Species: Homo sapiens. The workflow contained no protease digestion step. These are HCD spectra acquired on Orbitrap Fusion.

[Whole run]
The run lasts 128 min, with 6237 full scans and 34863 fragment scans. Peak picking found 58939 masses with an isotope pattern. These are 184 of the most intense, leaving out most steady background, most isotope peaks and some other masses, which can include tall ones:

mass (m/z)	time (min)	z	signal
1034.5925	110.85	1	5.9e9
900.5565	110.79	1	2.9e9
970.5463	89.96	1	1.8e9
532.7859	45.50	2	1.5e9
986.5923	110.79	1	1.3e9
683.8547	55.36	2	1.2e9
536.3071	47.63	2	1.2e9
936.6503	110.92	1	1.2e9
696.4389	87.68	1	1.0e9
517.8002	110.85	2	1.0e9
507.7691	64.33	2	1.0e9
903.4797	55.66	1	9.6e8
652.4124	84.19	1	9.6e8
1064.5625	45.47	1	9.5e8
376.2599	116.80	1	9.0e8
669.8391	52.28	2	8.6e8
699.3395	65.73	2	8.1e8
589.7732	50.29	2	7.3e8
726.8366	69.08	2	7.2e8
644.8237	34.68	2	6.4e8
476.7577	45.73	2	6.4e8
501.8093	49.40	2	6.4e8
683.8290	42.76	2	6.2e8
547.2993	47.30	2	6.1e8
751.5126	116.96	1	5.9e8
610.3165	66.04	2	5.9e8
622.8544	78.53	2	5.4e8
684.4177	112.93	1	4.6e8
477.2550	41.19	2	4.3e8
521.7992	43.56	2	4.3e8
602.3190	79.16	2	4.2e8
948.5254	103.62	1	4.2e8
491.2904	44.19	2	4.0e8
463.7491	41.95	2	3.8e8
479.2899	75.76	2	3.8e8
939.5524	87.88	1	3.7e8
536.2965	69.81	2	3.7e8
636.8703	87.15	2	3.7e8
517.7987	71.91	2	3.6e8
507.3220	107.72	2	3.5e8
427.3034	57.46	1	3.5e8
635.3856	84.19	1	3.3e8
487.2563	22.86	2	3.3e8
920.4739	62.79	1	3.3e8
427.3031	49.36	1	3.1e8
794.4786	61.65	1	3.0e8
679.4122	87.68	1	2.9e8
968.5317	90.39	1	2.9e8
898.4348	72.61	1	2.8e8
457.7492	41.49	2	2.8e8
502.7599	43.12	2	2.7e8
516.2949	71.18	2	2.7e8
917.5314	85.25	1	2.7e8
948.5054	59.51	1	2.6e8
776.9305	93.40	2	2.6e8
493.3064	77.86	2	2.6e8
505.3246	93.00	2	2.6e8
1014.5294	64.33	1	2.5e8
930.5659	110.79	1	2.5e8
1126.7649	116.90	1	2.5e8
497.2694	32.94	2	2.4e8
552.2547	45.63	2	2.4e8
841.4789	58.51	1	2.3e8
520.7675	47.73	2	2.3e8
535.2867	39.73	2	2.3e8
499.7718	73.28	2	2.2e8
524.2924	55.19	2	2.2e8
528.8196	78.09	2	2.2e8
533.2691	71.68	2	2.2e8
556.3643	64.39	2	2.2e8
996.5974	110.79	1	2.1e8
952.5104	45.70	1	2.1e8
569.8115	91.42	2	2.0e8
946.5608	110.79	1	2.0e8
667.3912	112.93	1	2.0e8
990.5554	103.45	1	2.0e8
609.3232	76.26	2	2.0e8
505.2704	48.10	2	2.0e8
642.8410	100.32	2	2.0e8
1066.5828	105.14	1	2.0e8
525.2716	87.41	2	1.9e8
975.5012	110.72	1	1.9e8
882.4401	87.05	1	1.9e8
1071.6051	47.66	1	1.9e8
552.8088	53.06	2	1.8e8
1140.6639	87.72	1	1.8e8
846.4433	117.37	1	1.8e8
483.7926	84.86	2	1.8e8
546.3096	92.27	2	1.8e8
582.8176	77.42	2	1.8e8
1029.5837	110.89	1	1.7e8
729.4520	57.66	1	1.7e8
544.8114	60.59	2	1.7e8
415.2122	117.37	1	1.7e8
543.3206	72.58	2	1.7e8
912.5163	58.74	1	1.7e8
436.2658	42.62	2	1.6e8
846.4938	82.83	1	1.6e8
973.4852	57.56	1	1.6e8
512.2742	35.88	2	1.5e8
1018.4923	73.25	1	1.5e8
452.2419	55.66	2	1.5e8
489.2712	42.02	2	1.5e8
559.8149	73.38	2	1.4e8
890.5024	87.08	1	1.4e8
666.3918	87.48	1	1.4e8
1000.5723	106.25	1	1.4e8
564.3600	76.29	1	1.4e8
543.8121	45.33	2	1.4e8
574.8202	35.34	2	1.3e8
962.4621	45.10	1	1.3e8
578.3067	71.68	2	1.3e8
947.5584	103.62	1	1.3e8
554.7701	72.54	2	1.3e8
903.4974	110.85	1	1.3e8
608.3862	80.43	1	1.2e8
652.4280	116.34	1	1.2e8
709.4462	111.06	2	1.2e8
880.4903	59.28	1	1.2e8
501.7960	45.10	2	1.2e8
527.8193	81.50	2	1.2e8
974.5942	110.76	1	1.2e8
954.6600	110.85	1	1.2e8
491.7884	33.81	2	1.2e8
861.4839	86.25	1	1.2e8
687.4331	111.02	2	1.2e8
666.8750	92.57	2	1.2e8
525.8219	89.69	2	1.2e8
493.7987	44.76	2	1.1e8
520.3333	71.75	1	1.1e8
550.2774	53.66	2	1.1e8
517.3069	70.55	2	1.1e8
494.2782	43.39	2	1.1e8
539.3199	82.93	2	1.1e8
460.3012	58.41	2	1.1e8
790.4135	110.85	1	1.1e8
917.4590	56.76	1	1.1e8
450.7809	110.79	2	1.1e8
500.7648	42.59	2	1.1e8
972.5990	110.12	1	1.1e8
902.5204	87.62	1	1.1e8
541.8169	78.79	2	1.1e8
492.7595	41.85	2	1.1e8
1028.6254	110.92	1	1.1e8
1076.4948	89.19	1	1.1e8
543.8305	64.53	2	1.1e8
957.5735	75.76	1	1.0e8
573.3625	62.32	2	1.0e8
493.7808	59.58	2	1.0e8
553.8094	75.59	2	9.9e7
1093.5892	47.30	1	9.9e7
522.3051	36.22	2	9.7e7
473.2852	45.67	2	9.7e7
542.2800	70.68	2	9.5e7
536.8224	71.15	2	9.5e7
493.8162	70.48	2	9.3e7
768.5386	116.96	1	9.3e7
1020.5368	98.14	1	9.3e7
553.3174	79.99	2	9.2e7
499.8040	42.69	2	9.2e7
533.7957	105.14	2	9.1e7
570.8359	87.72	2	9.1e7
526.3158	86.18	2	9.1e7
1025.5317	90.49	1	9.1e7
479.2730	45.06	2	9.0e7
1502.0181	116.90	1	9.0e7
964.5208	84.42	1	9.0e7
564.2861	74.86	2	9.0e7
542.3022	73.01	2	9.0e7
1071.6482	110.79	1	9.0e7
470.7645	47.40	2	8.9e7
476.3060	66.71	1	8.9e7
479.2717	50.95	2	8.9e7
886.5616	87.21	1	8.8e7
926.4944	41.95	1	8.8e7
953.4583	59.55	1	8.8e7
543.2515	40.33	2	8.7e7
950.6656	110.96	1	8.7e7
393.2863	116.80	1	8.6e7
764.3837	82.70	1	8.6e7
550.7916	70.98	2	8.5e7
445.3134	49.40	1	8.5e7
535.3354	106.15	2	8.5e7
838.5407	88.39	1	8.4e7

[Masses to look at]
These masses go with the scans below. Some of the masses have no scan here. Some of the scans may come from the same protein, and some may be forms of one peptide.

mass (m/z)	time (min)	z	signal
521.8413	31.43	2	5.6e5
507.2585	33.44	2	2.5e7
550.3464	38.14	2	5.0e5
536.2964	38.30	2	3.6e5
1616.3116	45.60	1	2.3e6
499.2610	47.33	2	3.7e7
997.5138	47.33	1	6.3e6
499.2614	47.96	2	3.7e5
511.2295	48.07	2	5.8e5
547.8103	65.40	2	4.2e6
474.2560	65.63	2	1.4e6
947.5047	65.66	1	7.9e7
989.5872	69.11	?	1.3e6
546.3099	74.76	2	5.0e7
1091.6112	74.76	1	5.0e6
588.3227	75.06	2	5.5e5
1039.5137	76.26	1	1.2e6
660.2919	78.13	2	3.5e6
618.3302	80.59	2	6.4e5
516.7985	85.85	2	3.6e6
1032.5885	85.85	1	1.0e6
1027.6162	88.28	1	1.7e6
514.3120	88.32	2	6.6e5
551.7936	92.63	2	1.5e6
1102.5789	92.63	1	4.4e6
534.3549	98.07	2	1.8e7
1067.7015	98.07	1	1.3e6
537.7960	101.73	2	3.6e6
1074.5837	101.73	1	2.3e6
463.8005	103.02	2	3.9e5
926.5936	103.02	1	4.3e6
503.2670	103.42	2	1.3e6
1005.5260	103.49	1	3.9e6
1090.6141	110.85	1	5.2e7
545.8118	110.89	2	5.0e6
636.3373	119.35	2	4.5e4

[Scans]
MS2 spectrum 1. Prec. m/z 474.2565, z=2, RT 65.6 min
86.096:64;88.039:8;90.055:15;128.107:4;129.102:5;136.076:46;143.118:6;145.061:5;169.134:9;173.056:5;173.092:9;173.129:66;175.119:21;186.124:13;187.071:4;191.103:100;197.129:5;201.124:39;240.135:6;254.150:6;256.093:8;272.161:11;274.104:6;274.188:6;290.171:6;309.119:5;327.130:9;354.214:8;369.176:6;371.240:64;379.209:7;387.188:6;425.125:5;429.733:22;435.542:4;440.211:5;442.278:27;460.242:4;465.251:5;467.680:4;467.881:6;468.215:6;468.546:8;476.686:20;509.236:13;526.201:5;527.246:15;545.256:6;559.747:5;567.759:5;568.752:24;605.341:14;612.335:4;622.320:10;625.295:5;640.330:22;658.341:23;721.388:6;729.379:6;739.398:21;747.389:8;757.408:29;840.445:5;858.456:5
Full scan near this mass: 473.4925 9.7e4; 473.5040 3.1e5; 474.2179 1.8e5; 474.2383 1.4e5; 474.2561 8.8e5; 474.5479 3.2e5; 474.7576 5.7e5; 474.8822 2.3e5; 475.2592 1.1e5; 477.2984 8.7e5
Explained peaks: 191.103 is y2+ | 173.129 is a2+ | 86.096 is imm(L/I) | 201.124 is b2+ | 757.408 is b8+ | 658.341 is b7+ | 640.330 is b7-H2O+ | 739.398 is b8-H2O+ | 90.055 is y1+ | 527.246 is b6-H2O+ | 272.161 is b3+ | 173.092 is y2-H2O+ | 256.093 is internal DGT-H2O | 88.039 is imm(D) | 747.389 is y8+ | 729.379 is y8-H2O+ | 369.176 is b4-H2O+ | 290.171 is y3+ | 545.256 is b6+ | 254.150 is b3-H2O+ | 387.188 is b4+ | 274.104 is internal DGT | 465.251 is parent-H2O++ | 858.456 is b9+ | 145.061 is internal DG-CO | 840.445 is b9-H2O+ | 173.056 is internal DG | 187.071 is internal AD
Top candidate: SLADGTIVTA
ID confidence: confident
Lower-ranked matches: none
Source protein: Nuclear receptor coactivator 3 (NCOA3, Q9Y6Q9)

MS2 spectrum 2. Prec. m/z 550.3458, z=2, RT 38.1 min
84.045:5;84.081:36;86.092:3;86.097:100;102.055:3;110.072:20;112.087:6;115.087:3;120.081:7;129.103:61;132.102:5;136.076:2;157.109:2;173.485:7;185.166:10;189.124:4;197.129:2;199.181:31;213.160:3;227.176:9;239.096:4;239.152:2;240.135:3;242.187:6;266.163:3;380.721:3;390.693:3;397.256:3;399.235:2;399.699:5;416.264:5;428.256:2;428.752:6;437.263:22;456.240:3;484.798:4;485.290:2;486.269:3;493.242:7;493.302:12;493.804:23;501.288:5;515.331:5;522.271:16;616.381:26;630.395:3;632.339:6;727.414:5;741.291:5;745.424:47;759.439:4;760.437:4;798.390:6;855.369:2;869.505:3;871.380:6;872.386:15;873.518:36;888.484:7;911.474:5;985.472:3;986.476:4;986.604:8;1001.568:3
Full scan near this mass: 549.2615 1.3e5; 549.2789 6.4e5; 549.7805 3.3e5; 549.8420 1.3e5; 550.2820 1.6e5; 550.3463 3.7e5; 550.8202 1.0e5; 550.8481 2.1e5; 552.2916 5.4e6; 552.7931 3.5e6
Explained peaks: 86.097 is imm(L/I) | 745.424 is y6+ | 84.081 is imm(K-NH3) | 873.518 is y7+ | 199.181 is a2+ | 616.381 is y5+ | 493.804 is y8++ | 437.263 is y7++ | 227.176 is b2+ | 986.604 is y8+ | 242.187 is internal LK | 428.752 is y7-NH3++ | 112.087 is imm(R-NH3) | 515.331 is y4+ | 132.102 is y1+ | 727.414 is y6-H2O+ | 416.264 is y3+ | 84.045 is imm(E-H2O) | 484.798 is b8++ | 102.055 is imm(E) | 486.269 is internal ETVR | 428.256 is y7-H2O++ | 399.235 is y3-NH3+ | 485.290 is y8-NH3++
Top candidate: ILKETVRQI
ID confidence: confident
Lower-ranked matches: none
Source protein: Nuclear receptor coactivator 3 (NCOA3, Q9Y6Q9)

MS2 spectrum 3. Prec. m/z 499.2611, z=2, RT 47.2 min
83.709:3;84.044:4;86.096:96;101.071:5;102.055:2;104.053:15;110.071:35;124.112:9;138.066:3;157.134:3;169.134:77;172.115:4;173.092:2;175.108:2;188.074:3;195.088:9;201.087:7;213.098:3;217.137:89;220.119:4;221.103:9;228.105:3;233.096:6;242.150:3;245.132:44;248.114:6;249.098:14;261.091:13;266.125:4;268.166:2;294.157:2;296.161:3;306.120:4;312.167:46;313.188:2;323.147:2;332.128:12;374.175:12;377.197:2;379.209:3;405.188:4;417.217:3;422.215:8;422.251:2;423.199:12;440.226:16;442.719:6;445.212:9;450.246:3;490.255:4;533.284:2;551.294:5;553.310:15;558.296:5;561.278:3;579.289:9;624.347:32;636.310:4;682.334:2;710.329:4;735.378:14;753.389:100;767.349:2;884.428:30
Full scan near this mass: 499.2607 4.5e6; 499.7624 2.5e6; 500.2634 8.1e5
Explained peaks: 753.389 is y7+ | 86.096 is imm(L/I) | 217.137 is a2+ | 312.167 is y3+ | 245.132 is b2+ | 110.071 is imm(H) | 624.347 is y6+ | 884.428 is y8+ | 440.226 is y4+ | 104.053 is imm(M) | 553.310 is y5+ | 735.378 is y7-H2O+ | 261.091 is internal ME | 423.199 is y4-NH3+ | 332.128 is internal MEA | 374.175 is b3+ | 445.212 is b4+ | 195.088 is internal HG | 422.215 is y4-H2O+ | 201.087 is internal EA | 442.719 is y8++ | 233.096 is internal ME-CO | 558.296 is b5+ | 101.071 is imm(Q) | 490.255 is parent-H2O++ | 266.125 is internal QH | 84.044 is imm(E-H2O) | 242.150 is internal IQ | 379.209 is internal IQH | 450.246 is internal AIQH | 417.217 is a4+ | 294.157 is y3-H2O+ | 173.092 is internal EA-CO | 377.197 is y7++ | 175.108 is y2+ | 323.147 is internal QHG | 313.188 is internal AIQ | 102.055 is imm(E)
Top candidate: IMEAIQHGV
ID confidence: confident
Lower-ranked matches: none
Source protein: UDP-glucuronosyltransferase 3A2 (UGT3A2, Q3SY77)

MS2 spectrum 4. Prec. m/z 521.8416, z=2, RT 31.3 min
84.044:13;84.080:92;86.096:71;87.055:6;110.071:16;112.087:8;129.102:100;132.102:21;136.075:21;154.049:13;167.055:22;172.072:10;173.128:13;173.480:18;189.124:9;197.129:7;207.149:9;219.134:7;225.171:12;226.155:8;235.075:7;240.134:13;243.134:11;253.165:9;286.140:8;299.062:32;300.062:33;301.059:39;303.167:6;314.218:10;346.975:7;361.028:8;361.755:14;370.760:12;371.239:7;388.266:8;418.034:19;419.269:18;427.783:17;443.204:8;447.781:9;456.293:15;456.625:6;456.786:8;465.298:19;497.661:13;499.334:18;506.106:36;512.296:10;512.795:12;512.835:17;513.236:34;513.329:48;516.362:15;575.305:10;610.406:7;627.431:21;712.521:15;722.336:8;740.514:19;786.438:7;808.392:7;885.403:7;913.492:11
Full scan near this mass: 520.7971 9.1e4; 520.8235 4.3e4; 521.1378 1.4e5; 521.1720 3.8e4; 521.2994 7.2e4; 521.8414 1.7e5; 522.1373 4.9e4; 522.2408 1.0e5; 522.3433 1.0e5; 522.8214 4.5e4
Explained peaks: 84.080 is imm(K-NH3) | 86.096 is imm(L/I) | 513.329 is parent-NH3++ | 627.431 is b5+ | 132.102 is y1+ | 740.514 is b6+ | 419.269 is b7-NH3++ | 499.334 is b4+ | 512.835 is parent-H2O++ | 427.783 is b7++ | 712.521 is a6+ | 456.293 is b8++ | 361.755 is b6-H2O++ | 370.760 is b6++ | 314.218 is b5++ | 189.124 is y2+ | 253.165 is b2-NH3+ | 447.781 is b8-NH3++ | 112.087 is imm(R-NH3) | 286.140 is y3-NH3+ | 610.406 is b5-NH3+ | 371.239 is b3+ | 87.055 is imm(N) | 303.167 is y3+
Top candidate: RLTKKLNGL
ID confidence: confident
Lower-ranked matches: none
Source protein: Prolyl endopeptidase-like (PREPL, Q4J6C6)

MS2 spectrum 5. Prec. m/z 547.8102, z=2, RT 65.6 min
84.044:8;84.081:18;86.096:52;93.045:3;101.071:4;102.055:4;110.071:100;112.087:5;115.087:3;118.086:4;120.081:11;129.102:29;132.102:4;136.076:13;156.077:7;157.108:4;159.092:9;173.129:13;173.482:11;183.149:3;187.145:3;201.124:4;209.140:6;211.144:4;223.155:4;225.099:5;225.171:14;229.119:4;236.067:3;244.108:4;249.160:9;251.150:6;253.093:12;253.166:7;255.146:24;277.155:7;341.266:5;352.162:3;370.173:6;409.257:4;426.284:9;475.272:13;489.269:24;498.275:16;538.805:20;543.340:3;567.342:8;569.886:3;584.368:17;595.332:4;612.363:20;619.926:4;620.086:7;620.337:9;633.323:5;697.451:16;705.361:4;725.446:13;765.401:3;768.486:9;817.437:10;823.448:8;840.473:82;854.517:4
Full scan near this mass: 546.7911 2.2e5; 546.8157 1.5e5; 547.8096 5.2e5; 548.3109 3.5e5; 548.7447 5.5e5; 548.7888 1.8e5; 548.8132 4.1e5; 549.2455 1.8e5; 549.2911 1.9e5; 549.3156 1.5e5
Explained peaks: 110.071 is imm(H) | 840.473 is b7+ | 86.096 is imm(L/I) | 489.269 is b8++ | 255.146 is y2+ | 538.805 is parent-H2O++ | 612.363 is b5+ | 584.368 is a5+ | 697.451 is a6+ | 725.446 is b6+ | 253.093 is internal DH | 159.092 is imm(W) | 426.284 is b4+ | 823.448 is b7-NH3+ | 253.166 is b2-NH3+ | 370.173 is y3+ | 112.087 is imm(R-NH3) | 225.099 is internal DH-CO | 341.266 is a3+ | 244.108 is internal GW | 201.124 is internal ID-CO | 595.332 is b5-NH3+ | 409.257 is b4-NH3+ | 229.119 is internal ID | 118.086 is y1+ | 352.162 is y3-H2O+
Top candidate: RLVGWIDHV
ID confidence: confident
Lower-ranked matches: none
Source protein: UDP-glucuronosyltransferase 3A2 (UGT3A2, Q3SY77)

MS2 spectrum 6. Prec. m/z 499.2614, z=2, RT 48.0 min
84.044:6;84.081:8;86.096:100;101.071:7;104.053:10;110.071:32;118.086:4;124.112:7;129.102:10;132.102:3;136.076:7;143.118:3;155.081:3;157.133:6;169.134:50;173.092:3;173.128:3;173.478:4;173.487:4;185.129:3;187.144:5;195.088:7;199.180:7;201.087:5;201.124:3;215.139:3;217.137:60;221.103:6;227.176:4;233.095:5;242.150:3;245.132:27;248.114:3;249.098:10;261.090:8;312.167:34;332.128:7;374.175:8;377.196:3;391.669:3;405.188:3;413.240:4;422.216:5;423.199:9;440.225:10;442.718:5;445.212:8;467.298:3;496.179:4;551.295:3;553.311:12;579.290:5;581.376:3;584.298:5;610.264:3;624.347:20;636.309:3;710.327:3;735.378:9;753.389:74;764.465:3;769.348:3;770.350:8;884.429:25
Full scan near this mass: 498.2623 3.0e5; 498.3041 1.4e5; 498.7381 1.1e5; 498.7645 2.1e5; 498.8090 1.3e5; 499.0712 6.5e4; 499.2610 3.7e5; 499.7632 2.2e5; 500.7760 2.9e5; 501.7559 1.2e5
Same precursor as scan 3. Shared peaks include that scan's y3+, y4+, y5+, y6+, y7+, y7++, y8+ and y8++.
Explained peaks: 86.096 is imm(L/I) | 753.389 is y7+ | 217.137 is a2+ | 312.167 is y3+ | 110.071 is imm(H) | 245.132 is b2+ | 884.429 is y8+ | 624.347 is y6+ | 553.311 is y5+ | 440.225 is y4+ | 104.053 is imm(M) | 735.378 is y7-H2O+ | 423.199 is y4-NH3+ | 374.175 is b3+ | 261.090 is internal ME | 445.212 is b4+ | 195.088 is internal HG | 332.128 is internal MEA | 101.071 is imm(Q) | 157.133 is internal AI-CO | 84.044 is imm(E-H2O) | 422.216 is y4-H2O+ | 201.087 is internal EA | 233.095 is internal ME-CO | 442.718 is y8++ | 118.086 is y1+ | 185.129 is internal AI | 377.196 is y7++ | 242.150 is internal IQ | 173.092 is internal EA-CO
Top candidate: IMEAIQHGV
ID confidence: confident
Lower-ranked matches: none
Source protein: UDP-glucuronosyltransferase 3A2 (UGT3A2, Q3SY77)

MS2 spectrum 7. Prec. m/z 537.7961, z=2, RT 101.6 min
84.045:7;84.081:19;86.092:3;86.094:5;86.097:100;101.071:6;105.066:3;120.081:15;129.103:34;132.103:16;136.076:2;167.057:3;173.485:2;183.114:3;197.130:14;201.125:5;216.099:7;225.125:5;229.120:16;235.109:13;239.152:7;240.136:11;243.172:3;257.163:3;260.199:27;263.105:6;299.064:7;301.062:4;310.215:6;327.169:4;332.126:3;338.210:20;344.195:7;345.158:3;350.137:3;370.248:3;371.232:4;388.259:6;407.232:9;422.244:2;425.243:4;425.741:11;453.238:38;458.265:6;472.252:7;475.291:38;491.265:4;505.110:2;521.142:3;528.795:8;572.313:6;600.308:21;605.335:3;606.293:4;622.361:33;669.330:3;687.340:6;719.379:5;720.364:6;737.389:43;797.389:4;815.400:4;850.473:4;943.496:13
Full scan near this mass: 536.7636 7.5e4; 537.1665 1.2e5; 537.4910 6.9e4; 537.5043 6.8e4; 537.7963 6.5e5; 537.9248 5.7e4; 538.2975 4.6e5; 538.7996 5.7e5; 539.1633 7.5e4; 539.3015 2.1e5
Explained peaks: 86.097 is imm(L/I) | 737.389 is y6+ | 453.238 is b4+ | 475.291 is y4+ | 622.361 is y5+ | 260.199 is y2+ | 600.308 is b5+ | 338.210 is b3+ | 84.081 is imm(K-NH3) | 132.103 is y1+ | 229.120 is internal LD | 120.081 is imm(F) | 197.130 is a2+ | 235.109 is internal FS | 943.496 is b8+ | 425.741 is y7++ | 528.795 is parent-H2O++ | 472.252 is b8++ | 216.099 is internal SQ | 84.045 is a1+ | 344.195 is internal SQK | 572.313 is a5+ | 101.071 is imm(Q) | 263.105 is internal DF | 310.215 is a3+ | 687.340 is b6+ | 458.265 is y4-NH3+ | 720.364 is y6-NH3+ | 388.259 is y3+ | 201.125 is internal LD-CO | 719.379 is y6-H2O+ | 225.125 is b2+ | 371.232 is y3-NH3+ | 850.473 is y7+ | 491.265 is internal FSQK | 815.400 is b7+ | 797.389 is b7-H2O+ | 425.243 is a4+ | 370.248 is y3-H2O+ | 257.163 is internal QK | 243.172 is y2-NH3+ | 350.137 is internal DFS | 605.335 is y5-NH3+ | 332.126 is internal DFS-H2O | 669.330 is b6-H2O+
Top candidate: (pyro)-QLLDFSQKL
ID confidence: confident
Lower-ranked matches: none
Source protein: Exportin-1 (XPO1, O14980)

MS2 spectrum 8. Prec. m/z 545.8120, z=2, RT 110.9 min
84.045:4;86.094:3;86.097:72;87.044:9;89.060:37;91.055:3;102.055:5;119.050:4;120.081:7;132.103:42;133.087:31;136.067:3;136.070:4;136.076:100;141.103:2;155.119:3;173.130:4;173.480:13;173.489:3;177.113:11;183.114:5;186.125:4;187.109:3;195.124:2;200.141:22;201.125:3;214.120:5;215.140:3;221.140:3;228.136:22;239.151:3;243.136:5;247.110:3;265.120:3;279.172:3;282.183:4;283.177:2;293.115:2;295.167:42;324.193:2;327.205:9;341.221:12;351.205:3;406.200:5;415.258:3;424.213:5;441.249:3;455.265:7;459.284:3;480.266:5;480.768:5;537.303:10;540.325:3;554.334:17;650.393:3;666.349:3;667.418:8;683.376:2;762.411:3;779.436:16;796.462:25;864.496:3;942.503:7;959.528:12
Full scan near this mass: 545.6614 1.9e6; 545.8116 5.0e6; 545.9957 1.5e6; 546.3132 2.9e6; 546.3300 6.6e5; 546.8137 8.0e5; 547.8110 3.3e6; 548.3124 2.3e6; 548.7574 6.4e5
Explained peaks: 136.076 is imm(Y) | 86.097 is imm(L/I) | 295.167 is y2+ | 132.103 is y1+ | 796.462 is b7+ | 228.136 is b2+ | 200.141 is a2+ | 554.334 is b5+ | 779.436 is b7-NH3+ | 341.221 is b3+ | 959.528 is b8+ | 537.303 is parent-NH3++ | 327.205 is internal LNV | 667.418 is b6+ | 942.503 is b8-NH3+ | 455.265 is b4+ | 214.120 is internal NV | 243.136 is internal LE | 406.200 is y3-H2O+ | 424.213 is y3+ | 102.055 is imm(E) | 84.045 is imm(E-H2O) | 186.125 is internal NV-CO | 265.120 is internal EY-CO | 650.393 is b6-NH3+ | 215.140 is internal LE-CO | 293.115 is internal EY | 324.193 is b3-NH3+
Top candidate: NLLNVLEYL
ID confidence: confident
Lower-ranked matches: none
Source protein: UDP-glucuronosyltransferase 3A2 (UGT3A2, Q3SY77)

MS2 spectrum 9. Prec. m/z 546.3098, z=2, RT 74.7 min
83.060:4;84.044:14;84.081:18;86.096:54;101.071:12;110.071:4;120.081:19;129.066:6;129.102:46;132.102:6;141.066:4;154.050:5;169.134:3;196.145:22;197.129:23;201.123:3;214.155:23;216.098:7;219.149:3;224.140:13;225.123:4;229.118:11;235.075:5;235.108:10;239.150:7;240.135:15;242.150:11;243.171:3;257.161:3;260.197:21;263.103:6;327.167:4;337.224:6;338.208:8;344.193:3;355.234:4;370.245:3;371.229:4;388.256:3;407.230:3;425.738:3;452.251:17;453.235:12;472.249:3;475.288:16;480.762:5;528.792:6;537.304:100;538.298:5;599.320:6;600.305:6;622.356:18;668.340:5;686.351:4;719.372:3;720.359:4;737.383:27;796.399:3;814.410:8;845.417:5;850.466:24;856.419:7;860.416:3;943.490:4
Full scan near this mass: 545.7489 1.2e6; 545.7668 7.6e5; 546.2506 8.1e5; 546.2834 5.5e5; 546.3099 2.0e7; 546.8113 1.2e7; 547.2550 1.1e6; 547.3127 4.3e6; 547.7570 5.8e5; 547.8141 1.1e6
Relative to scan 7, the neutral mass is about 17.03 Da heavier. The peaks in common include scan 7's y1+, y2+, y3+, y4+, y5+, y6+, y7+ and y7++. Shifted by that mass, divided by the ion's charge: scan 7's b2+ to 242.150, b3+ to 355.234, b8++ to 480.762.
Explained peaks: 537.304 is parent-H2O++ | 86.096 is imm(L/I) | 737.383 is y6+ | 850.466 is y7+ | 214.155 is a2+ | 260.197 is y2+ | 120.081 is imm(F) | 622.356 is y5+ | 84.081 is imm(K-NH3) | 452.251 is b4-H2O+ | 475.288 is y4+ | 84.044 is imm(Q-NH3) | 224.140 is b2-H2O+ | 101.071 is a1+ | 453.235 is b4-NH3+ | 242.150 is b2+ | 229.118 is internal LD | 235.108 is internal FS | 338.208 is b3-NH3+ | 814.410 is b7-H2O+ | 216.098 is internal SQ | 132.102 is y1+ | 600.305 is b5-NH3+ | 263.103 is internal DF | 599.320 is b5-H2O+ | 337.224 is b3-H2O+ | 480.762 is b8++ | 371.229 is y3-NH3+ | 686.351 is b6-H2O+ | 943.490 is b8-NH3+ | 225.123 is b2-NH3+ | 720.359 is y6-NH3+ | 355.234 is b3+ | 425.738 is y7++ | 243.171 is y2-NH3+ | 344.193 is internal SQK | 472.249 is b8-NH3++ | 388.256 is y3+ | 719.372 is y6-H2O+ | 370.245 is y3-H2O+ | 201.123 is internal LD-CO | 257.161 is internal QK
Top candidate: QLLDFSQKL
ID confidence: confident
Lower-ranked matches: none
Source protein: Exportin-1 (XPO1, O14980)

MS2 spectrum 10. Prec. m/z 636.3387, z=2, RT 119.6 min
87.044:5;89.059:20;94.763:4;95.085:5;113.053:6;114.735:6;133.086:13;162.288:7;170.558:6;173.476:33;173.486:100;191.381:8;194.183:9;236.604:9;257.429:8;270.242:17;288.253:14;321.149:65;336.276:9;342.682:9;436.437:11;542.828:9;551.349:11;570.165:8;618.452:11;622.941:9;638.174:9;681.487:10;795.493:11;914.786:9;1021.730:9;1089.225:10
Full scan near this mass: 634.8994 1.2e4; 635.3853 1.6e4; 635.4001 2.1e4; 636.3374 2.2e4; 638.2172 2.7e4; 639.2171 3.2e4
Explained peaks: no assignments
Top candidate: none found

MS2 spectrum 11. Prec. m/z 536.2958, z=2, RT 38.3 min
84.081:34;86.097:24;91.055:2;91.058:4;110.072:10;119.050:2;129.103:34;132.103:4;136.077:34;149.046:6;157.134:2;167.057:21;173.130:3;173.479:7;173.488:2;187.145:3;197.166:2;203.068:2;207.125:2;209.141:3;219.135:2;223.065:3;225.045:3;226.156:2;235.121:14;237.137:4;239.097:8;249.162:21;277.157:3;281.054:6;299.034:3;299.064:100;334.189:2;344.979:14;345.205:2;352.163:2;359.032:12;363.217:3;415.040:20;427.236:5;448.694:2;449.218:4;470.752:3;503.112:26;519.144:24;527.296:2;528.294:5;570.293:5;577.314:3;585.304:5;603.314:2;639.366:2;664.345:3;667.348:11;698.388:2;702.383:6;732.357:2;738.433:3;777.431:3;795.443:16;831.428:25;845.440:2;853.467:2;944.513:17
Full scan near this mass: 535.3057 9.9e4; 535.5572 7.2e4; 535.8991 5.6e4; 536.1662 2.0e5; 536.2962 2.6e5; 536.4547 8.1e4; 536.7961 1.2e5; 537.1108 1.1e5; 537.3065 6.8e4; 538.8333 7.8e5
Explained peaks: 136.077 is imm(Y) | 84.081 is imm(K-NH3) | 86.097 is imm(L/I) | 249.162 is a2+ | 795.443 is y7+ | 667.348 is y6+ | 110.072 is imm(H) | 427.236 is b7++ | 570.293 is y5+ | 449.218 is internal PHVD | 132.103 is y1+ | 470.752 is b8++ | 777.431 is y7-H2O+ | 363.217 is internal KPH | 277.157 is b2+ | 738.433 is b6+ | 853.467 is b7+ | 352.163 is internal HVD | 334.189 is internal PHV | 527.296 is parent-H2O++ | 219.135 is y2+ | 639.366 is b5+
Top candidate: YIKPHVDSI
ID confidence: confident
Lower-ranked matches: none
Source protein: Alpha-ketoglutarate-dependent dioxygenase alkB homolog 7, mitochondrial (ALKBH7, Q9BT30)

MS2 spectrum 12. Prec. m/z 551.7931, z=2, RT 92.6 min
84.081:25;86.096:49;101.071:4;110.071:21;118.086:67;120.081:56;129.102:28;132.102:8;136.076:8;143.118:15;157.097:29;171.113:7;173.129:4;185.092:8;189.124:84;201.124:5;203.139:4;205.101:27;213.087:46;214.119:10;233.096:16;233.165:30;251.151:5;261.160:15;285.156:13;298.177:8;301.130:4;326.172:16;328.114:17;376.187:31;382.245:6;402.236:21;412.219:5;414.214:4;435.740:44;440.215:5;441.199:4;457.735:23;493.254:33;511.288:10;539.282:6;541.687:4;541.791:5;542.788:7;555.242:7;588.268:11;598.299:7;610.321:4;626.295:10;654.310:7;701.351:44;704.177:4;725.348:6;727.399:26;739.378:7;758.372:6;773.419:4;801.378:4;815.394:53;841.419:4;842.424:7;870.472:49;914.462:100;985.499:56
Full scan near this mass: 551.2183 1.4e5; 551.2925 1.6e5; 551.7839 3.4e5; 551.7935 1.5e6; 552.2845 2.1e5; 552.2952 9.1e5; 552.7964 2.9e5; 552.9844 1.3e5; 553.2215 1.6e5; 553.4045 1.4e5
Explained peaks: 914.462 is b9+ | 189.124 is y2+ | 118.086 is y1+ | 120.081 is imm(F) | 985.499 is b10+ | 815.394 is b8+ | 86.096 is imm(L/I) | 213.087 is internal DP | 701.351 is b6+ | 376.187 is b3+ | 233.165 is a2+ | 157.097 is internal GV | 129.102 is internal GV-CO | 727.399 is y8+ | 402.236 is y5+ | 328.114 is internal DPD | 326.172 is internal LDP | 261.160 is b2+ | 285.156 is internal GGVA | 588.268 is b5+ | 214.119 is internal GGV | 185.092 is internal DP-CO | 842.424 is y9+ | 171.113 is y2-H2O+ | 542.788 is parent-H2O++ | 758.372 is b7+ | 539.282 is internal PDIGGV | 440.215 is internal PDIGG | 441.199 is internal LDPD
Top candidate: FLDPDIGGVAV
ID confidence: confident
Lower-ranked matches: none
Source protein: Methylcytosine dioxygenase TET2 (TET2, Q6N021)

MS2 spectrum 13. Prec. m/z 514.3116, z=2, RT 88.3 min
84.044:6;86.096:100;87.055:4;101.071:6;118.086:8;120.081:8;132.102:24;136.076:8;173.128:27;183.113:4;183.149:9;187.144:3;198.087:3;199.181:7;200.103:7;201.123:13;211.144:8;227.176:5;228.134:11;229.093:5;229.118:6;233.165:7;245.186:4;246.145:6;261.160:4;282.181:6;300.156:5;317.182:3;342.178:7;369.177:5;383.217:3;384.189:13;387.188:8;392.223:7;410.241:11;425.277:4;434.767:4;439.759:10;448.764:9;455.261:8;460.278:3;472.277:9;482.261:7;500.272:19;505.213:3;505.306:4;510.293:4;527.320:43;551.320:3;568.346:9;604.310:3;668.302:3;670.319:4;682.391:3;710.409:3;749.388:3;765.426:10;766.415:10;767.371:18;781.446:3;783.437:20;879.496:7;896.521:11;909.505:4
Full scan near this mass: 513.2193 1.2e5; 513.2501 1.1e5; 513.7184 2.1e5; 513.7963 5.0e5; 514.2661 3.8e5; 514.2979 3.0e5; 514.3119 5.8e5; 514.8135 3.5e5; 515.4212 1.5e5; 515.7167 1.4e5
Explained peaks: 86.096 is imm(L/I) | 132.102 is y1+ | 783.437 is b7+ | 896.521 is b8+ | 766.415 is b7-NH3+ | 765.426 is b7-H2O+ | 568.346 is b5+ | 455.261 is b4+ | 199.181 is a2+ | 342.178 is internal LNN | 879.496 is b8-NH3+ | 227.176 is b2+ | 245.186 is y2+ | 505.306 is parent-H2O++ | 87.055 is imm(N) | 682.391 is b6+ | 551.320 is b5-NH3+ | 460.278 is y4+
Top candidate: ILNNINTII
ID confidence: confident
Lower-ranked matches: none
Source protein: Exportin-1 (XPO1, O14980)
Probably co-isolated: SLEGIPLAQV [z=2] - 118.086 is y1+ | 201.123 is b2+ | 246.145 is y2+ | 317.182 is y3+ | 387.188 is b4+ | 500.272 is b5+ | 527.320 is y5+ | 710.409 is b7+ | 781.446 is b8+ | 909.505 is b9+

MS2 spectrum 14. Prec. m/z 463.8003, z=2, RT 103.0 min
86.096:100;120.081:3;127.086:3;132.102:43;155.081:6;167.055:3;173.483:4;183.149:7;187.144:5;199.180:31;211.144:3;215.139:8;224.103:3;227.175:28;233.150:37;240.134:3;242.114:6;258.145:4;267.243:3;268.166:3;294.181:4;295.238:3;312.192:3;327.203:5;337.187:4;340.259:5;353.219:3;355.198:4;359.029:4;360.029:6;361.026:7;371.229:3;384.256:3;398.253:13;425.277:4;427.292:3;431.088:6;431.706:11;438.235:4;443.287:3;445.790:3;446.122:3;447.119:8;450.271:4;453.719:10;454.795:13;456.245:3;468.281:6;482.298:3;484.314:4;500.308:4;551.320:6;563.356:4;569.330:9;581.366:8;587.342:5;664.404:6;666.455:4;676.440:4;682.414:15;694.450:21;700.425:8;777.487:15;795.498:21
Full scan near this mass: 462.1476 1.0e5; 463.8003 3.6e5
Explained peaks: 86.096 is imm(L/I) | 132.102 is y1+ | 233.150 is y2+ | 199.180 is a2+ | 227.175 is b2+ | 795.498 is b8+ | 694.450 is b7+ | 777.487 is b8-H2O+ | 682.414 is y7-H2O+ | 454.795 is parent-H2O++ | 569.330 is y6-H2O+ | 581.366 is b6+ | 215.139 is y2-H2O+ | 700.425 is y7+ | 183.149 is internal PL-CO | 155.081 is internal GP | 242.114 is internal SGP | 587.342 is y6+ | 340.259 is b3+ | 666.455 is a7+ | 676.440 is b7-H2O+ | 563.356 is b6-H2O+ | 355.198 is internal LSGP | 500.308 is y5+ | 425.277 is y4-H2O+ | 258.145 is internal LSG | 484.314 is b5+ | 294.181 is internal PLT-H2O | 312.192 is internal PLT | 268.166 is internal GPL | 240.134 is internal LSG-H2O | 211.144 is internal PL | 127.086 is internal GP-CO | 371.229 is internal LLSG | 482.298 is y5-H2O+ | 443.287 is y4+ | 427.292 is b4+ | 224.103 is internal SGP-H2O
Top candidate: ILLSGPLTL
ID confidence: confident
Lower-ranked matches: none
Source protein: Sphingosine 1-phosphate receptor 5 (S1PR5, Q9H228)

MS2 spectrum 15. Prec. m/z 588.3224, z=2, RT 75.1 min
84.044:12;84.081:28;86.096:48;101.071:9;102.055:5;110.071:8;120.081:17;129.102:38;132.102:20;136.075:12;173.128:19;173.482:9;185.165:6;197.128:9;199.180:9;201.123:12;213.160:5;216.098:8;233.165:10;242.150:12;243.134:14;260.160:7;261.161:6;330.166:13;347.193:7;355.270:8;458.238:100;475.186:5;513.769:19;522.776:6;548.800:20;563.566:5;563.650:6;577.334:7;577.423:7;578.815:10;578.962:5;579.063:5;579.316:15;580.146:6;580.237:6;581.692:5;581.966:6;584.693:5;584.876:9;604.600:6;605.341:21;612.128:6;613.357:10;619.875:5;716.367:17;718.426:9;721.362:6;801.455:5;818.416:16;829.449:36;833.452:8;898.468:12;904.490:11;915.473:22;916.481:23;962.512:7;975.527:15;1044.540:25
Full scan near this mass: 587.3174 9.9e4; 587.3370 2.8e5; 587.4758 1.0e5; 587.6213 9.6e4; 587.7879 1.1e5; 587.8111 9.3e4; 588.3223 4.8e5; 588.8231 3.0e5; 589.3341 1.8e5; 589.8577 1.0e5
Explained peaks: 86.096 is imm(L/I) | 829.449 is b7+ | 84.081 is imm(K-NH3) | 1044.540 is b9+ | 916.481 is b8+ | 132.102 is y1+ | 513.769 is b9-H2O++ | 716.367 is b6+ | 579.316 is parent-H2O++ | 243.134 is y2-NH3+ | 330.166 is y3-NH3+ | 242.150 is y2-H2O+ | 84.044 is imm(E-H2O) | 898.468 is b8-H2O+ | 613.357 is b5+ | 101.071 is imm(Q) | 355.270 is b3+ | 260.160 is y2+ | 347.193 is y3+ | 522.776 is b9++ | 102.055 is imm(E) | 475.186 is internal IEEC | 801.455 is a7+
Top candidate: KLIEECISQI
ID confidence: probable
Lower-ranked matches: none
Source protein: Protein diaphanous homolog 1 (DIAPH1, O60610)

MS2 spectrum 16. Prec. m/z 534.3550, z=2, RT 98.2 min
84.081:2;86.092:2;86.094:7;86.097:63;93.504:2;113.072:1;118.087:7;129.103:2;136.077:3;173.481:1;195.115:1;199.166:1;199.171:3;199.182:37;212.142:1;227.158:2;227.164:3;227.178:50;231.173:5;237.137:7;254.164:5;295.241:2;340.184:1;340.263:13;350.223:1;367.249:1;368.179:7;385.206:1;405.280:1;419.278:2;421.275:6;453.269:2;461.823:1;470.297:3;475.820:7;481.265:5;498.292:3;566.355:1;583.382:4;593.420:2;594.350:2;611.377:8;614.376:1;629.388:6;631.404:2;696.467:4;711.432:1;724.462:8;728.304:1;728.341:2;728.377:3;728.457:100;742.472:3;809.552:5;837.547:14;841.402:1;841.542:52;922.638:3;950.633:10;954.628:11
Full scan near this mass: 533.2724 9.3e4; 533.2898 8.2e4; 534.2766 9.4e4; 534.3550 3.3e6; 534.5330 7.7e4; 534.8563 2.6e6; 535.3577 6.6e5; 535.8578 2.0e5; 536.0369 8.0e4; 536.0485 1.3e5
Explained peaks: 728.457 is y6+ | 86.097 is imm(L/I) | 841.542 is y7+ | 227.178 is b2+ | 199.182 is a2+ | 837.547 is b7+ | 340.263 is b3+ | 954.628 is y8+ | 950.633 is b8+ | 724.462 is b6+ | 611.377 is internal PRMLL | 475.820 is b8++ | 118.087 is y1+ | 421.275 is y7++ | 231.173 is y2+ | 254.164 is internal PR | 809.552 is a7+ | 696.467 is a6+ | 498.292 is internal IPRM | 922.638 is a8+ | 419.278 is b7++ | 593.420 is b5+ | 631.404 is y5+ | 367.249 is internal IPR | 711.432 is y6-NH3+ | 385.206 is internal PRM | 614.376 is y5-NH3+
Top candidate: ILIPRMLLV
ID confidence: confident
Lower-ranked matches: none
Source protein: Discoidin domain-containing receptor 2 (DDR2, Q16832)

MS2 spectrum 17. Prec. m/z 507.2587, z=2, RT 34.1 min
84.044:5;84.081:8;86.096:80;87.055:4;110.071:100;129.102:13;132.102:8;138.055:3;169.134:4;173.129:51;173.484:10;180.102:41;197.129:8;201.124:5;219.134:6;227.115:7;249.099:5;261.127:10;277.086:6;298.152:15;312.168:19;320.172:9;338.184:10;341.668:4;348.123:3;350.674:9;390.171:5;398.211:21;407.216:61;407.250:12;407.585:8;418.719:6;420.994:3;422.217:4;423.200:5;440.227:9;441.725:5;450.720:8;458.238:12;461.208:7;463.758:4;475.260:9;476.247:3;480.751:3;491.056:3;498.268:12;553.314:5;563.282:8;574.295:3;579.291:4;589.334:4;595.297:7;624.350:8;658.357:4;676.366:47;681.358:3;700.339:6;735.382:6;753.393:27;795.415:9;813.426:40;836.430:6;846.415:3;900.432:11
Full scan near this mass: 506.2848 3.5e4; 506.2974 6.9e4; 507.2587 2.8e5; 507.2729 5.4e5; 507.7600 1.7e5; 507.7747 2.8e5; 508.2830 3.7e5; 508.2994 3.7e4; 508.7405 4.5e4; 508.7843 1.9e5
Relative to scan 6, the neutral mass is about 15.99 Da heavier. Shared peaks include scan 6's y3+, y4+, y5+, y6+ and y7+. Moved by the same mass, divided by the ion's charge: scan 6's b2+ to 261.127, b3+ to 390.171, b4+ to 461.208, y8+ to 900.432, y8++ to 450.720.
Explained peaks: 110.071 is imm(H) | 86.096 is imm(L/I) | 753.393 is y7+ | 312.168 is y3+ | 900.432 is y8+ | 261.127 is b2+ | 475.260 is parent-CH4SO++ | 440.227 is y4+ | 450.720 is y8++ | 624.350 is y6+ | 197.129 is b2-CH4SO+ | 461.208 is b4+ | 735.382 is y7-H2O+ | 418.719 is y8-CH4SO++ | 836.430 is y8-CH4SO+ | 423.200 is y4-NH3+ | 553.314 is y5+ | 84.044 is imm(E-H2O) | 390.171 is b3+ | 422.217 is y4-H2O+ | 348.123 is internal M(ox)EA | 574.295 is b5+
Top candidate: IM(ox)EAIQHGV
ID confidence: confident
Lower-ranked matches: none
Source protein: UDP-glucuronosyltransferase 3A2 (UGT3A2, Q3SY77)

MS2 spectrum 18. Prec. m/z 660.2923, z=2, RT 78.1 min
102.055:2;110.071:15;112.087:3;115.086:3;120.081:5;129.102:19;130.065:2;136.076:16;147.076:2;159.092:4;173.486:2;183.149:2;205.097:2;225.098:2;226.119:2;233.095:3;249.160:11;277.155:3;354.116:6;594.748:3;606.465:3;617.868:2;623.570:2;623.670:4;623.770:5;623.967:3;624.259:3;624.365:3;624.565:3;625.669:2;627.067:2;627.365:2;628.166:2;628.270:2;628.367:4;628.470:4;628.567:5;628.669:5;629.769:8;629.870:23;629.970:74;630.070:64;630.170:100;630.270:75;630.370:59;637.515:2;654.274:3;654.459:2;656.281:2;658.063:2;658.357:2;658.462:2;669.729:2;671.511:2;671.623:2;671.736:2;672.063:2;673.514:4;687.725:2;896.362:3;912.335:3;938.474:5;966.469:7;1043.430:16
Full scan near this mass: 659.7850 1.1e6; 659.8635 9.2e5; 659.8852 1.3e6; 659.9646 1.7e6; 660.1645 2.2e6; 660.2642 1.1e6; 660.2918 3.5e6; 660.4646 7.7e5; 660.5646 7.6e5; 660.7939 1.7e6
Explained peaks: no assignments
Top candidate: unidentified

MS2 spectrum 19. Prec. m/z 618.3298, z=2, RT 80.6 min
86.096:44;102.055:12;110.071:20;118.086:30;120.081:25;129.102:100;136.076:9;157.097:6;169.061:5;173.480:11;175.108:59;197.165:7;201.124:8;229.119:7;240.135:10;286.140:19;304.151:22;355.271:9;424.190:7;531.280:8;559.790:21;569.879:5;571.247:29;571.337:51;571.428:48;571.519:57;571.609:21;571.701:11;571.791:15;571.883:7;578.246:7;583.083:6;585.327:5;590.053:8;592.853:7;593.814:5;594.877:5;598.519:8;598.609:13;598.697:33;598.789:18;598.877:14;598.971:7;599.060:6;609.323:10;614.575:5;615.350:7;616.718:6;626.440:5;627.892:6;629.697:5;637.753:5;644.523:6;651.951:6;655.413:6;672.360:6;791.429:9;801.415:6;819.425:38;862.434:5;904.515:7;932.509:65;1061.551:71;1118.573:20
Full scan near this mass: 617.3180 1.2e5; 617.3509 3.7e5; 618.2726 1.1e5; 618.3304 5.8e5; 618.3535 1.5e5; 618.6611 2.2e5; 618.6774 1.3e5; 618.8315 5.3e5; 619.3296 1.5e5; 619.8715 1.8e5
Explained peaks: 1061.551 is b9+ | 932.509 is b8+ | 175.108 is y2+ | 86.096 is imm(L/I) | 819.425 is b7+ | 118.086 is y1+ | 120.081 is imm(F) | 304.151 is y3+ | 559.790 is b10++ | 1118.573 is b10+ | 286.140 is y3-H2O+ | 102.055 is imm(E) | 609.323 is parent-H2O++ | 791.429 is a7+ | 355.271 is b3+ | 201.124 is internal LD-CO | 531.280 is b9++ | 229.119 is internal LD | 904.515 is a8+ | 157.097 is y2-H2O+ | 801.415 is b7-H2O+ | 672.360 is b6+ | 585.327 is b5+
Top candidate: KILDDSFIEGV
ID confidence: confident
Lower-ranked matches: none
Source protein: Palmitoyltransferase ZDHHC6 (ZDHHC6, Q9H6R6)

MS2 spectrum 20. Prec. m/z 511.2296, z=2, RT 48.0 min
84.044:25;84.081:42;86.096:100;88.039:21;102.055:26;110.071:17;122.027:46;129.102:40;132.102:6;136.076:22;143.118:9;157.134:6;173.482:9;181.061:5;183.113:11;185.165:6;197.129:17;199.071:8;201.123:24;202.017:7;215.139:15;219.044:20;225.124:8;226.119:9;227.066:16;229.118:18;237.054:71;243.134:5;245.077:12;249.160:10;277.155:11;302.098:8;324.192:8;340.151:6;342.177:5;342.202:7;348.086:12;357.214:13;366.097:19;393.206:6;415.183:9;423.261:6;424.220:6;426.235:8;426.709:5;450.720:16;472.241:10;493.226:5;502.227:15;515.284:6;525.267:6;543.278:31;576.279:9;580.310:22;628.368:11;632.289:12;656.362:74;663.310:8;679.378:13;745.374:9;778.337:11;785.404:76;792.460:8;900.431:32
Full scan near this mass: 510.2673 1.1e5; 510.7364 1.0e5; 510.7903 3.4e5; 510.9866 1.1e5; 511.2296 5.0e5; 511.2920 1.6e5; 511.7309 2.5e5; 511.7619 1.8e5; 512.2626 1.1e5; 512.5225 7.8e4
Explained peaks: 86.096 is imm(L/I) | 785.404 is b7+ | 656.362 is b6+ | 237.054 is y2+ | 122.027 is y1+ | 84.081 is imm(K-NH3) | 900.431 is b8+ | 543.278 is b5+ | 102.055 is imm(E) | 84.044 is imm(E-H2O) | 201.123 is internal LD-CO | 88.039 is imm(D) | 219.044 is y2-H2O+ | 366.097 is y3+ | 229.118 is internal LD | 227.066 is internal ED-H2O | 450.720 is b8++ | 502.227 is parent-H2O++ | 215.139 is internal IE-CO | 357.214 is b3+ | 245.077 is internal ED | 348.086 is y3-H2O+ | 628.368 is a6+ | 472.241 is b4+ | 415.183 is internal LDDA | 302.098 is internal DDA | 225.124 is internal IE-H2O | 525.267 is b5-H2O+ | 515.284 is a5+ | 393.206 is b7++ | 243.134 is internal IE
Top candidate: KLDDAIEDC
ID confidence: confident
Lower-ranked matches: none
Source protein: DnaJ homolog subfamily C member 7 (DNAJC7, Q99615)

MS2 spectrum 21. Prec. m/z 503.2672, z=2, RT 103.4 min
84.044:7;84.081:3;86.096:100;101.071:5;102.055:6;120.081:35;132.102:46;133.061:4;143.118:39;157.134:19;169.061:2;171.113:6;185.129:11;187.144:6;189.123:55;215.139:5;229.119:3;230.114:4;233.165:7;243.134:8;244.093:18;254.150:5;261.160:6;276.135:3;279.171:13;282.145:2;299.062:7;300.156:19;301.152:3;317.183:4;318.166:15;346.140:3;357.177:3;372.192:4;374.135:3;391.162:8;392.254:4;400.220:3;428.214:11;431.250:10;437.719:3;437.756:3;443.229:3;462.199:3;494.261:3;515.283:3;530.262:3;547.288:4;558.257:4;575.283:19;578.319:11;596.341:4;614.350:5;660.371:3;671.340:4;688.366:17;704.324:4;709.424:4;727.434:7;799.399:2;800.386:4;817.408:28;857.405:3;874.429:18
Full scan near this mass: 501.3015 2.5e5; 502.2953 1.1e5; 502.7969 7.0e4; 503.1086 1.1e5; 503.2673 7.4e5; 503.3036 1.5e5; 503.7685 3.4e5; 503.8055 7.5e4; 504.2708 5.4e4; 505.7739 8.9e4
Explained peaks: 86.096 is imm(L/I) | 189.123 is y2+ | 132.102 is y1+ | 120.081 is imm(F) | 817.408 is b7+ | 300.156 is b3+ | 157.134 is a2+ | 575.283 is b5+ | 874.429 is b8+ | 244.093 is internal DQ | 688.366 is b6+ | 318.166 is y3+ | 185.129 is b2+ | 578.319 is y5+ | 428.214 is b4+ | 431.250 is y4+ | 243.134 is internal LE | 391.162 is internal DQF | 84.044 is imm(E-H2O) | 233.165 is internal FL-CO | 261.160 is internal FL | 102.055 is imm(E) | 171.113 is y2-H2O+ | 101.071 is imm(Q) | 547.288 is a5+ | 671.340 is b6-NH3+ | 800.386 is b7-NH3+ | 558.257 is b5-NH3+ | 660.371 is a6+ | 857.405 is b8-NH3+ | 229.119 is internal LD | 400.220 is a4+ | 276.135 is internal QF | 494.261 is parent-H2O++ | 357.177 is internal LDQ | 282.145 is b3-H2O+ | 799.399 is b7-H2O+
Top candidate: ALDQFLEGI
ID confidence: confident
Lower-ranked matches: none
Source protein: NFX1-type zinc finger-containing protein 1 (ZNFX1, Q9P2E3)
Probably co-isolated: TITQAVIFI [z=2] - 215.139 is b2+ | 279.171 is y2+ | 392.254 is y3+ | 515.283 is b5+ | 614.350 is b6+ | 727.434 is b7+

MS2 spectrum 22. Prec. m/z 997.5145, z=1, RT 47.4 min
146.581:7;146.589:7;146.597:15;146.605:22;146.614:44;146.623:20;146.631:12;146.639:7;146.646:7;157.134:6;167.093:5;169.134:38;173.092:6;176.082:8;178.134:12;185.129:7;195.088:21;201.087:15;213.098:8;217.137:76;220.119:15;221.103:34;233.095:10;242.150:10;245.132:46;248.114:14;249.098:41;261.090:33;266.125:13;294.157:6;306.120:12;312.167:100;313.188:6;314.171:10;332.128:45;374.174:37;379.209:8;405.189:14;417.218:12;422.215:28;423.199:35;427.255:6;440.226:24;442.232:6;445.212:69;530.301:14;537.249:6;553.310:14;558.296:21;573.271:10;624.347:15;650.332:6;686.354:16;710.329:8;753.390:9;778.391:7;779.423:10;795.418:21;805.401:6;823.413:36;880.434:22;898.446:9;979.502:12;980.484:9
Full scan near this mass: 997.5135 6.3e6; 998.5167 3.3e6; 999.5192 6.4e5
The same neutral mass as scan 3, at another charge and at about the same time. Recurring here: that scan's b3+, b4+, b5+, y3+, y4+, y5+, y6+ and y7+.
Explained peaks: 312.167 is y3+ | 217.137 is a2+ | 445.212 is b4+ | 245.132 is b2+ | 332.128 is internal MEA | 374.174 is b3+ | 823.413 is b7+ | 423.199 is y4-NH3+ | 261.090 is internal ME | 422.215 is y4-H2O+ | 440.226 is y4+ | 880.434 is b8+ | 558.296 is b5+ | 195.088 is internal HG | 795.418 is a7+ | 686.354 is b6+ | 624.347 is y6+ | 201.087 is internal EA | 530.301 is a5+ | 553.310 is y5+ | 266.125 is internal QH | 979.502 is parent-H2O+ | 417.218 is a4+ | 314.171 is internal EAI | 233.095 is internal ME-CO | 242.150 is internal IQ | 753.390 is y7+ | 980.484 is parent-NH3+ | 379.209 is internal IQH | 185.129 is internal AI | 157.134 is internal AI-CO | 313.188 is internal AIQ | 442.232 is internal EAIQ | 173.092 is internal EA-CO | 805.401 is b7-H2O+ | 294.157 is y3-H2O+ | 167.093 is internal HG-CO
Top candidate: IMEAIQHGV
ID confidence: confident
Lower-ranked matches: none
Source protein: UDP-glucuronosyltransferase 3A2 (UGT3A2, Q3SY77)

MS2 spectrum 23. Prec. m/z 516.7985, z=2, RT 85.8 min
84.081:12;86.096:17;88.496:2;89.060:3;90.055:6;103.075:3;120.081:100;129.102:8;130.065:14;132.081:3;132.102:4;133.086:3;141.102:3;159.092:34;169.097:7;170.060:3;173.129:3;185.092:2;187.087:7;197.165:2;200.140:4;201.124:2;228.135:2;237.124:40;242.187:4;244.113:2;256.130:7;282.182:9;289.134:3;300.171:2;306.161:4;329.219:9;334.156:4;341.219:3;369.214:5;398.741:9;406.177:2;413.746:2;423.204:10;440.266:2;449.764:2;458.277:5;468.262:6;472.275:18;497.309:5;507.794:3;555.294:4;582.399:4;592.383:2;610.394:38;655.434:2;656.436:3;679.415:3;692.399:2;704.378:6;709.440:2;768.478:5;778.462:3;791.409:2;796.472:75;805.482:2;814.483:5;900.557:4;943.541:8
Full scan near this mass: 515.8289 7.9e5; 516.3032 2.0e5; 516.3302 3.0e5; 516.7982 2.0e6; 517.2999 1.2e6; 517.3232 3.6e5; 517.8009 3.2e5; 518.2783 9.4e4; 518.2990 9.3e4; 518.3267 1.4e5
Explained peaks: 120.081 is imm(F) | 796.472 is b7+ | 237.124 is y2+ | 610.394 is b6+ | 159.092 is imm(W) | 472.275 is b8++ | 86.096 is imm(L/I) | 84.081 is imm(K-NH3) | 423.204 is y3+ | 398.741 is b7++ | 329.219 is b3+ | 282.182 is internal PAL | 943.541 is b8+ | 169.097 is internal PA | 256.130 is internal SPA | 704.378 is y6+ | 468.262 is internal PALW | 90.055 is y1+ | 369.214 is internal LSPA | 497.309 is b5+ | 768.478 is a7+ | 242.187 is b2+ | 334.156 is internal WF | 306.161 is internal WF-CO | 582.399 is a6+ | 173.129 is internal LS-CO | 507.794 is parent-H2O++ | 778.462 is b7-H2O+ | 141.102 is internal PA-CO | 300.171 is internal LW | 592.383 is b6-H2O+ | 185.092 is internal SP | 201.124 is internal LS | 791.409 is y7+
Top candidate: KLSPALWFA
ID confidence: confident
Lower-ranked matches: none
Source protein: Sphingosine 1-phosphate receptor 5 (S1PR5, Q9H228)

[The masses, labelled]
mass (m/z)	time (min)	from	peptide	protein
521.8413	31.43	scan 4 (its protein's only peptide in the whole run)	RLTKKLNGL	PREPL (rests on one peptide)
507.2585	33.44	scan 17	IM(ox)EAIQHGV	UGT3A2
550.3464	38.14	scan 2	ILKETVRQI	NCOA3
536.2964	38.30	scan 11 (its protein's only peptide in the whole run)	YIKPHVDSI	ALKBH7 (rests on one peptide)
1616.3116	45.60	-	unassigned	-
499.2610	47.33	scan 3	IMEAIQHGV	UGT3A2
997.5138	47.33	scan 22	IMEAIQHGV	UGT3A2
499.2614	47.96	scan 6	IMEAIQHGV	UGT3A2
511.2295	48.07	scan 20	KLDDAIEDC	DNAJC7
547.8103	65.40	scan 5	RLVGWIDHV	UGT3A2
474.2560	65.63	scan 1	SLADGTIVTA	NCOA3
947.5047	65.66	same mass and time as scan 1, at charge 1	SLADGTIVTA	NCOA3
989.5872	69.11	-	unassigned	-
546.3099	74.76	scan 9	QLLDFSQKL	XPO1
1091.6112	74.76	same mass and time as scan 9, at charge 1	QLLDFSQKL	XPO1
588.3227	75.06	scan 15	KLIEECISQI	DIAPH1
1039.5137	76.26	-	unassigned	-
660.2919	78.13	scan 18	unassigned	-
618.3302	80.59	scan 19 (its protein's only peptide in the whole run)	KILDDSFIEGV	ZDHHC6 (rests on one peptide)
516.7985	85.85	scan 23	KLSPALWFA	S1PR5
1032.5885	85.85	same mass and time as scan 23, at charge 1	KLSPALWFA	S1PR5
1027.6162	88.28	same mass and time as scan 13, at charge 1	ILNNINTII	XPO1
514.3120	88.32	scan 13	ILNNINTII	XPO1
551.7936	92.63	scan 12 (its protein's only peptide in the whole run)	FLDPDIGGVAV	TET2 (rests on one peptide)
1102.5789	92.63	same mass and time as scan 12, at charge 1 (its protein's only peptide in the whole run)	FLDPDIGGVAV	TET2 (rests on one peptide)
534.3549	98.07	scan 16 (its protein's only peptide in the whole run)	ILIPRMLLV	DDR2 (rests on one peptide)
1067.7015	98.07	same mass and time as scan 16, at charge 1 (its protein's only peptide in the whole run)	ILIPRMLLV	DDR2 (rests on one peptide)
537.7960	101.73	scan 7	(pyro)-QLLDFSQKL	XPO1
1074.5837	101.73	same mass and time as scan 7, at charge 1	(pyro)-QLLDFSQKL	XPO1
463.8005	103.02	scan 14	ILLSGPLTL	S1PR5
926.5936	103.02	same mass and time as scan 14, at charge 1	ILLSGPLTL	S1PR5
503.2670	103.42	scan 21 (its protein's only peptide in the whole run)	ALDQFLEGI	ZNFX1 (rests on one peptide)
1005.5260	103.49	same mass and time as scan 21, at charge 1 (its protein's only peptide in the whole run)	ALDQFLEGI	ZNFX1 (rests on one peptide)
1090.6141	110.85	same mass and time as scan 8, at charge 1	NLLNVLEYL	UGT3A2
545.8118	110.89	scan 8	NLLNVLEYL	UGT3A2
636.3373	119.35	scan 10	unassigned	-

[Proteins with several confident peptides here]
- Scans 1 and 2: 2 peptides of Nuclear receptor coactivator 3 (NCOA3, Q9Y6Q9). These scans cover residues 71-79 and 336-345 of its 1424 residues.
- Scans 3, 5, 6, 8, 17 and 22: 3 peptides of UDP-glucuronosyltransferase 3A2 (UGT3A2, Q3SY77). These scans cover residues 109-117, 375-383 and 454-462 of its 523 residues.
- Scans 7, 9 and 13: 2 peptides of Exportin-1 (XPO1, O14980). These scans cover residues 15-23 and 614-622 of its 1071 residues.
- Scans 14 and 23: 2 peptides of Sphingosine 1-phosphate receptor 5 (S1PR5, Q9H228). These scans cover residues 93-110 of its 398 residues.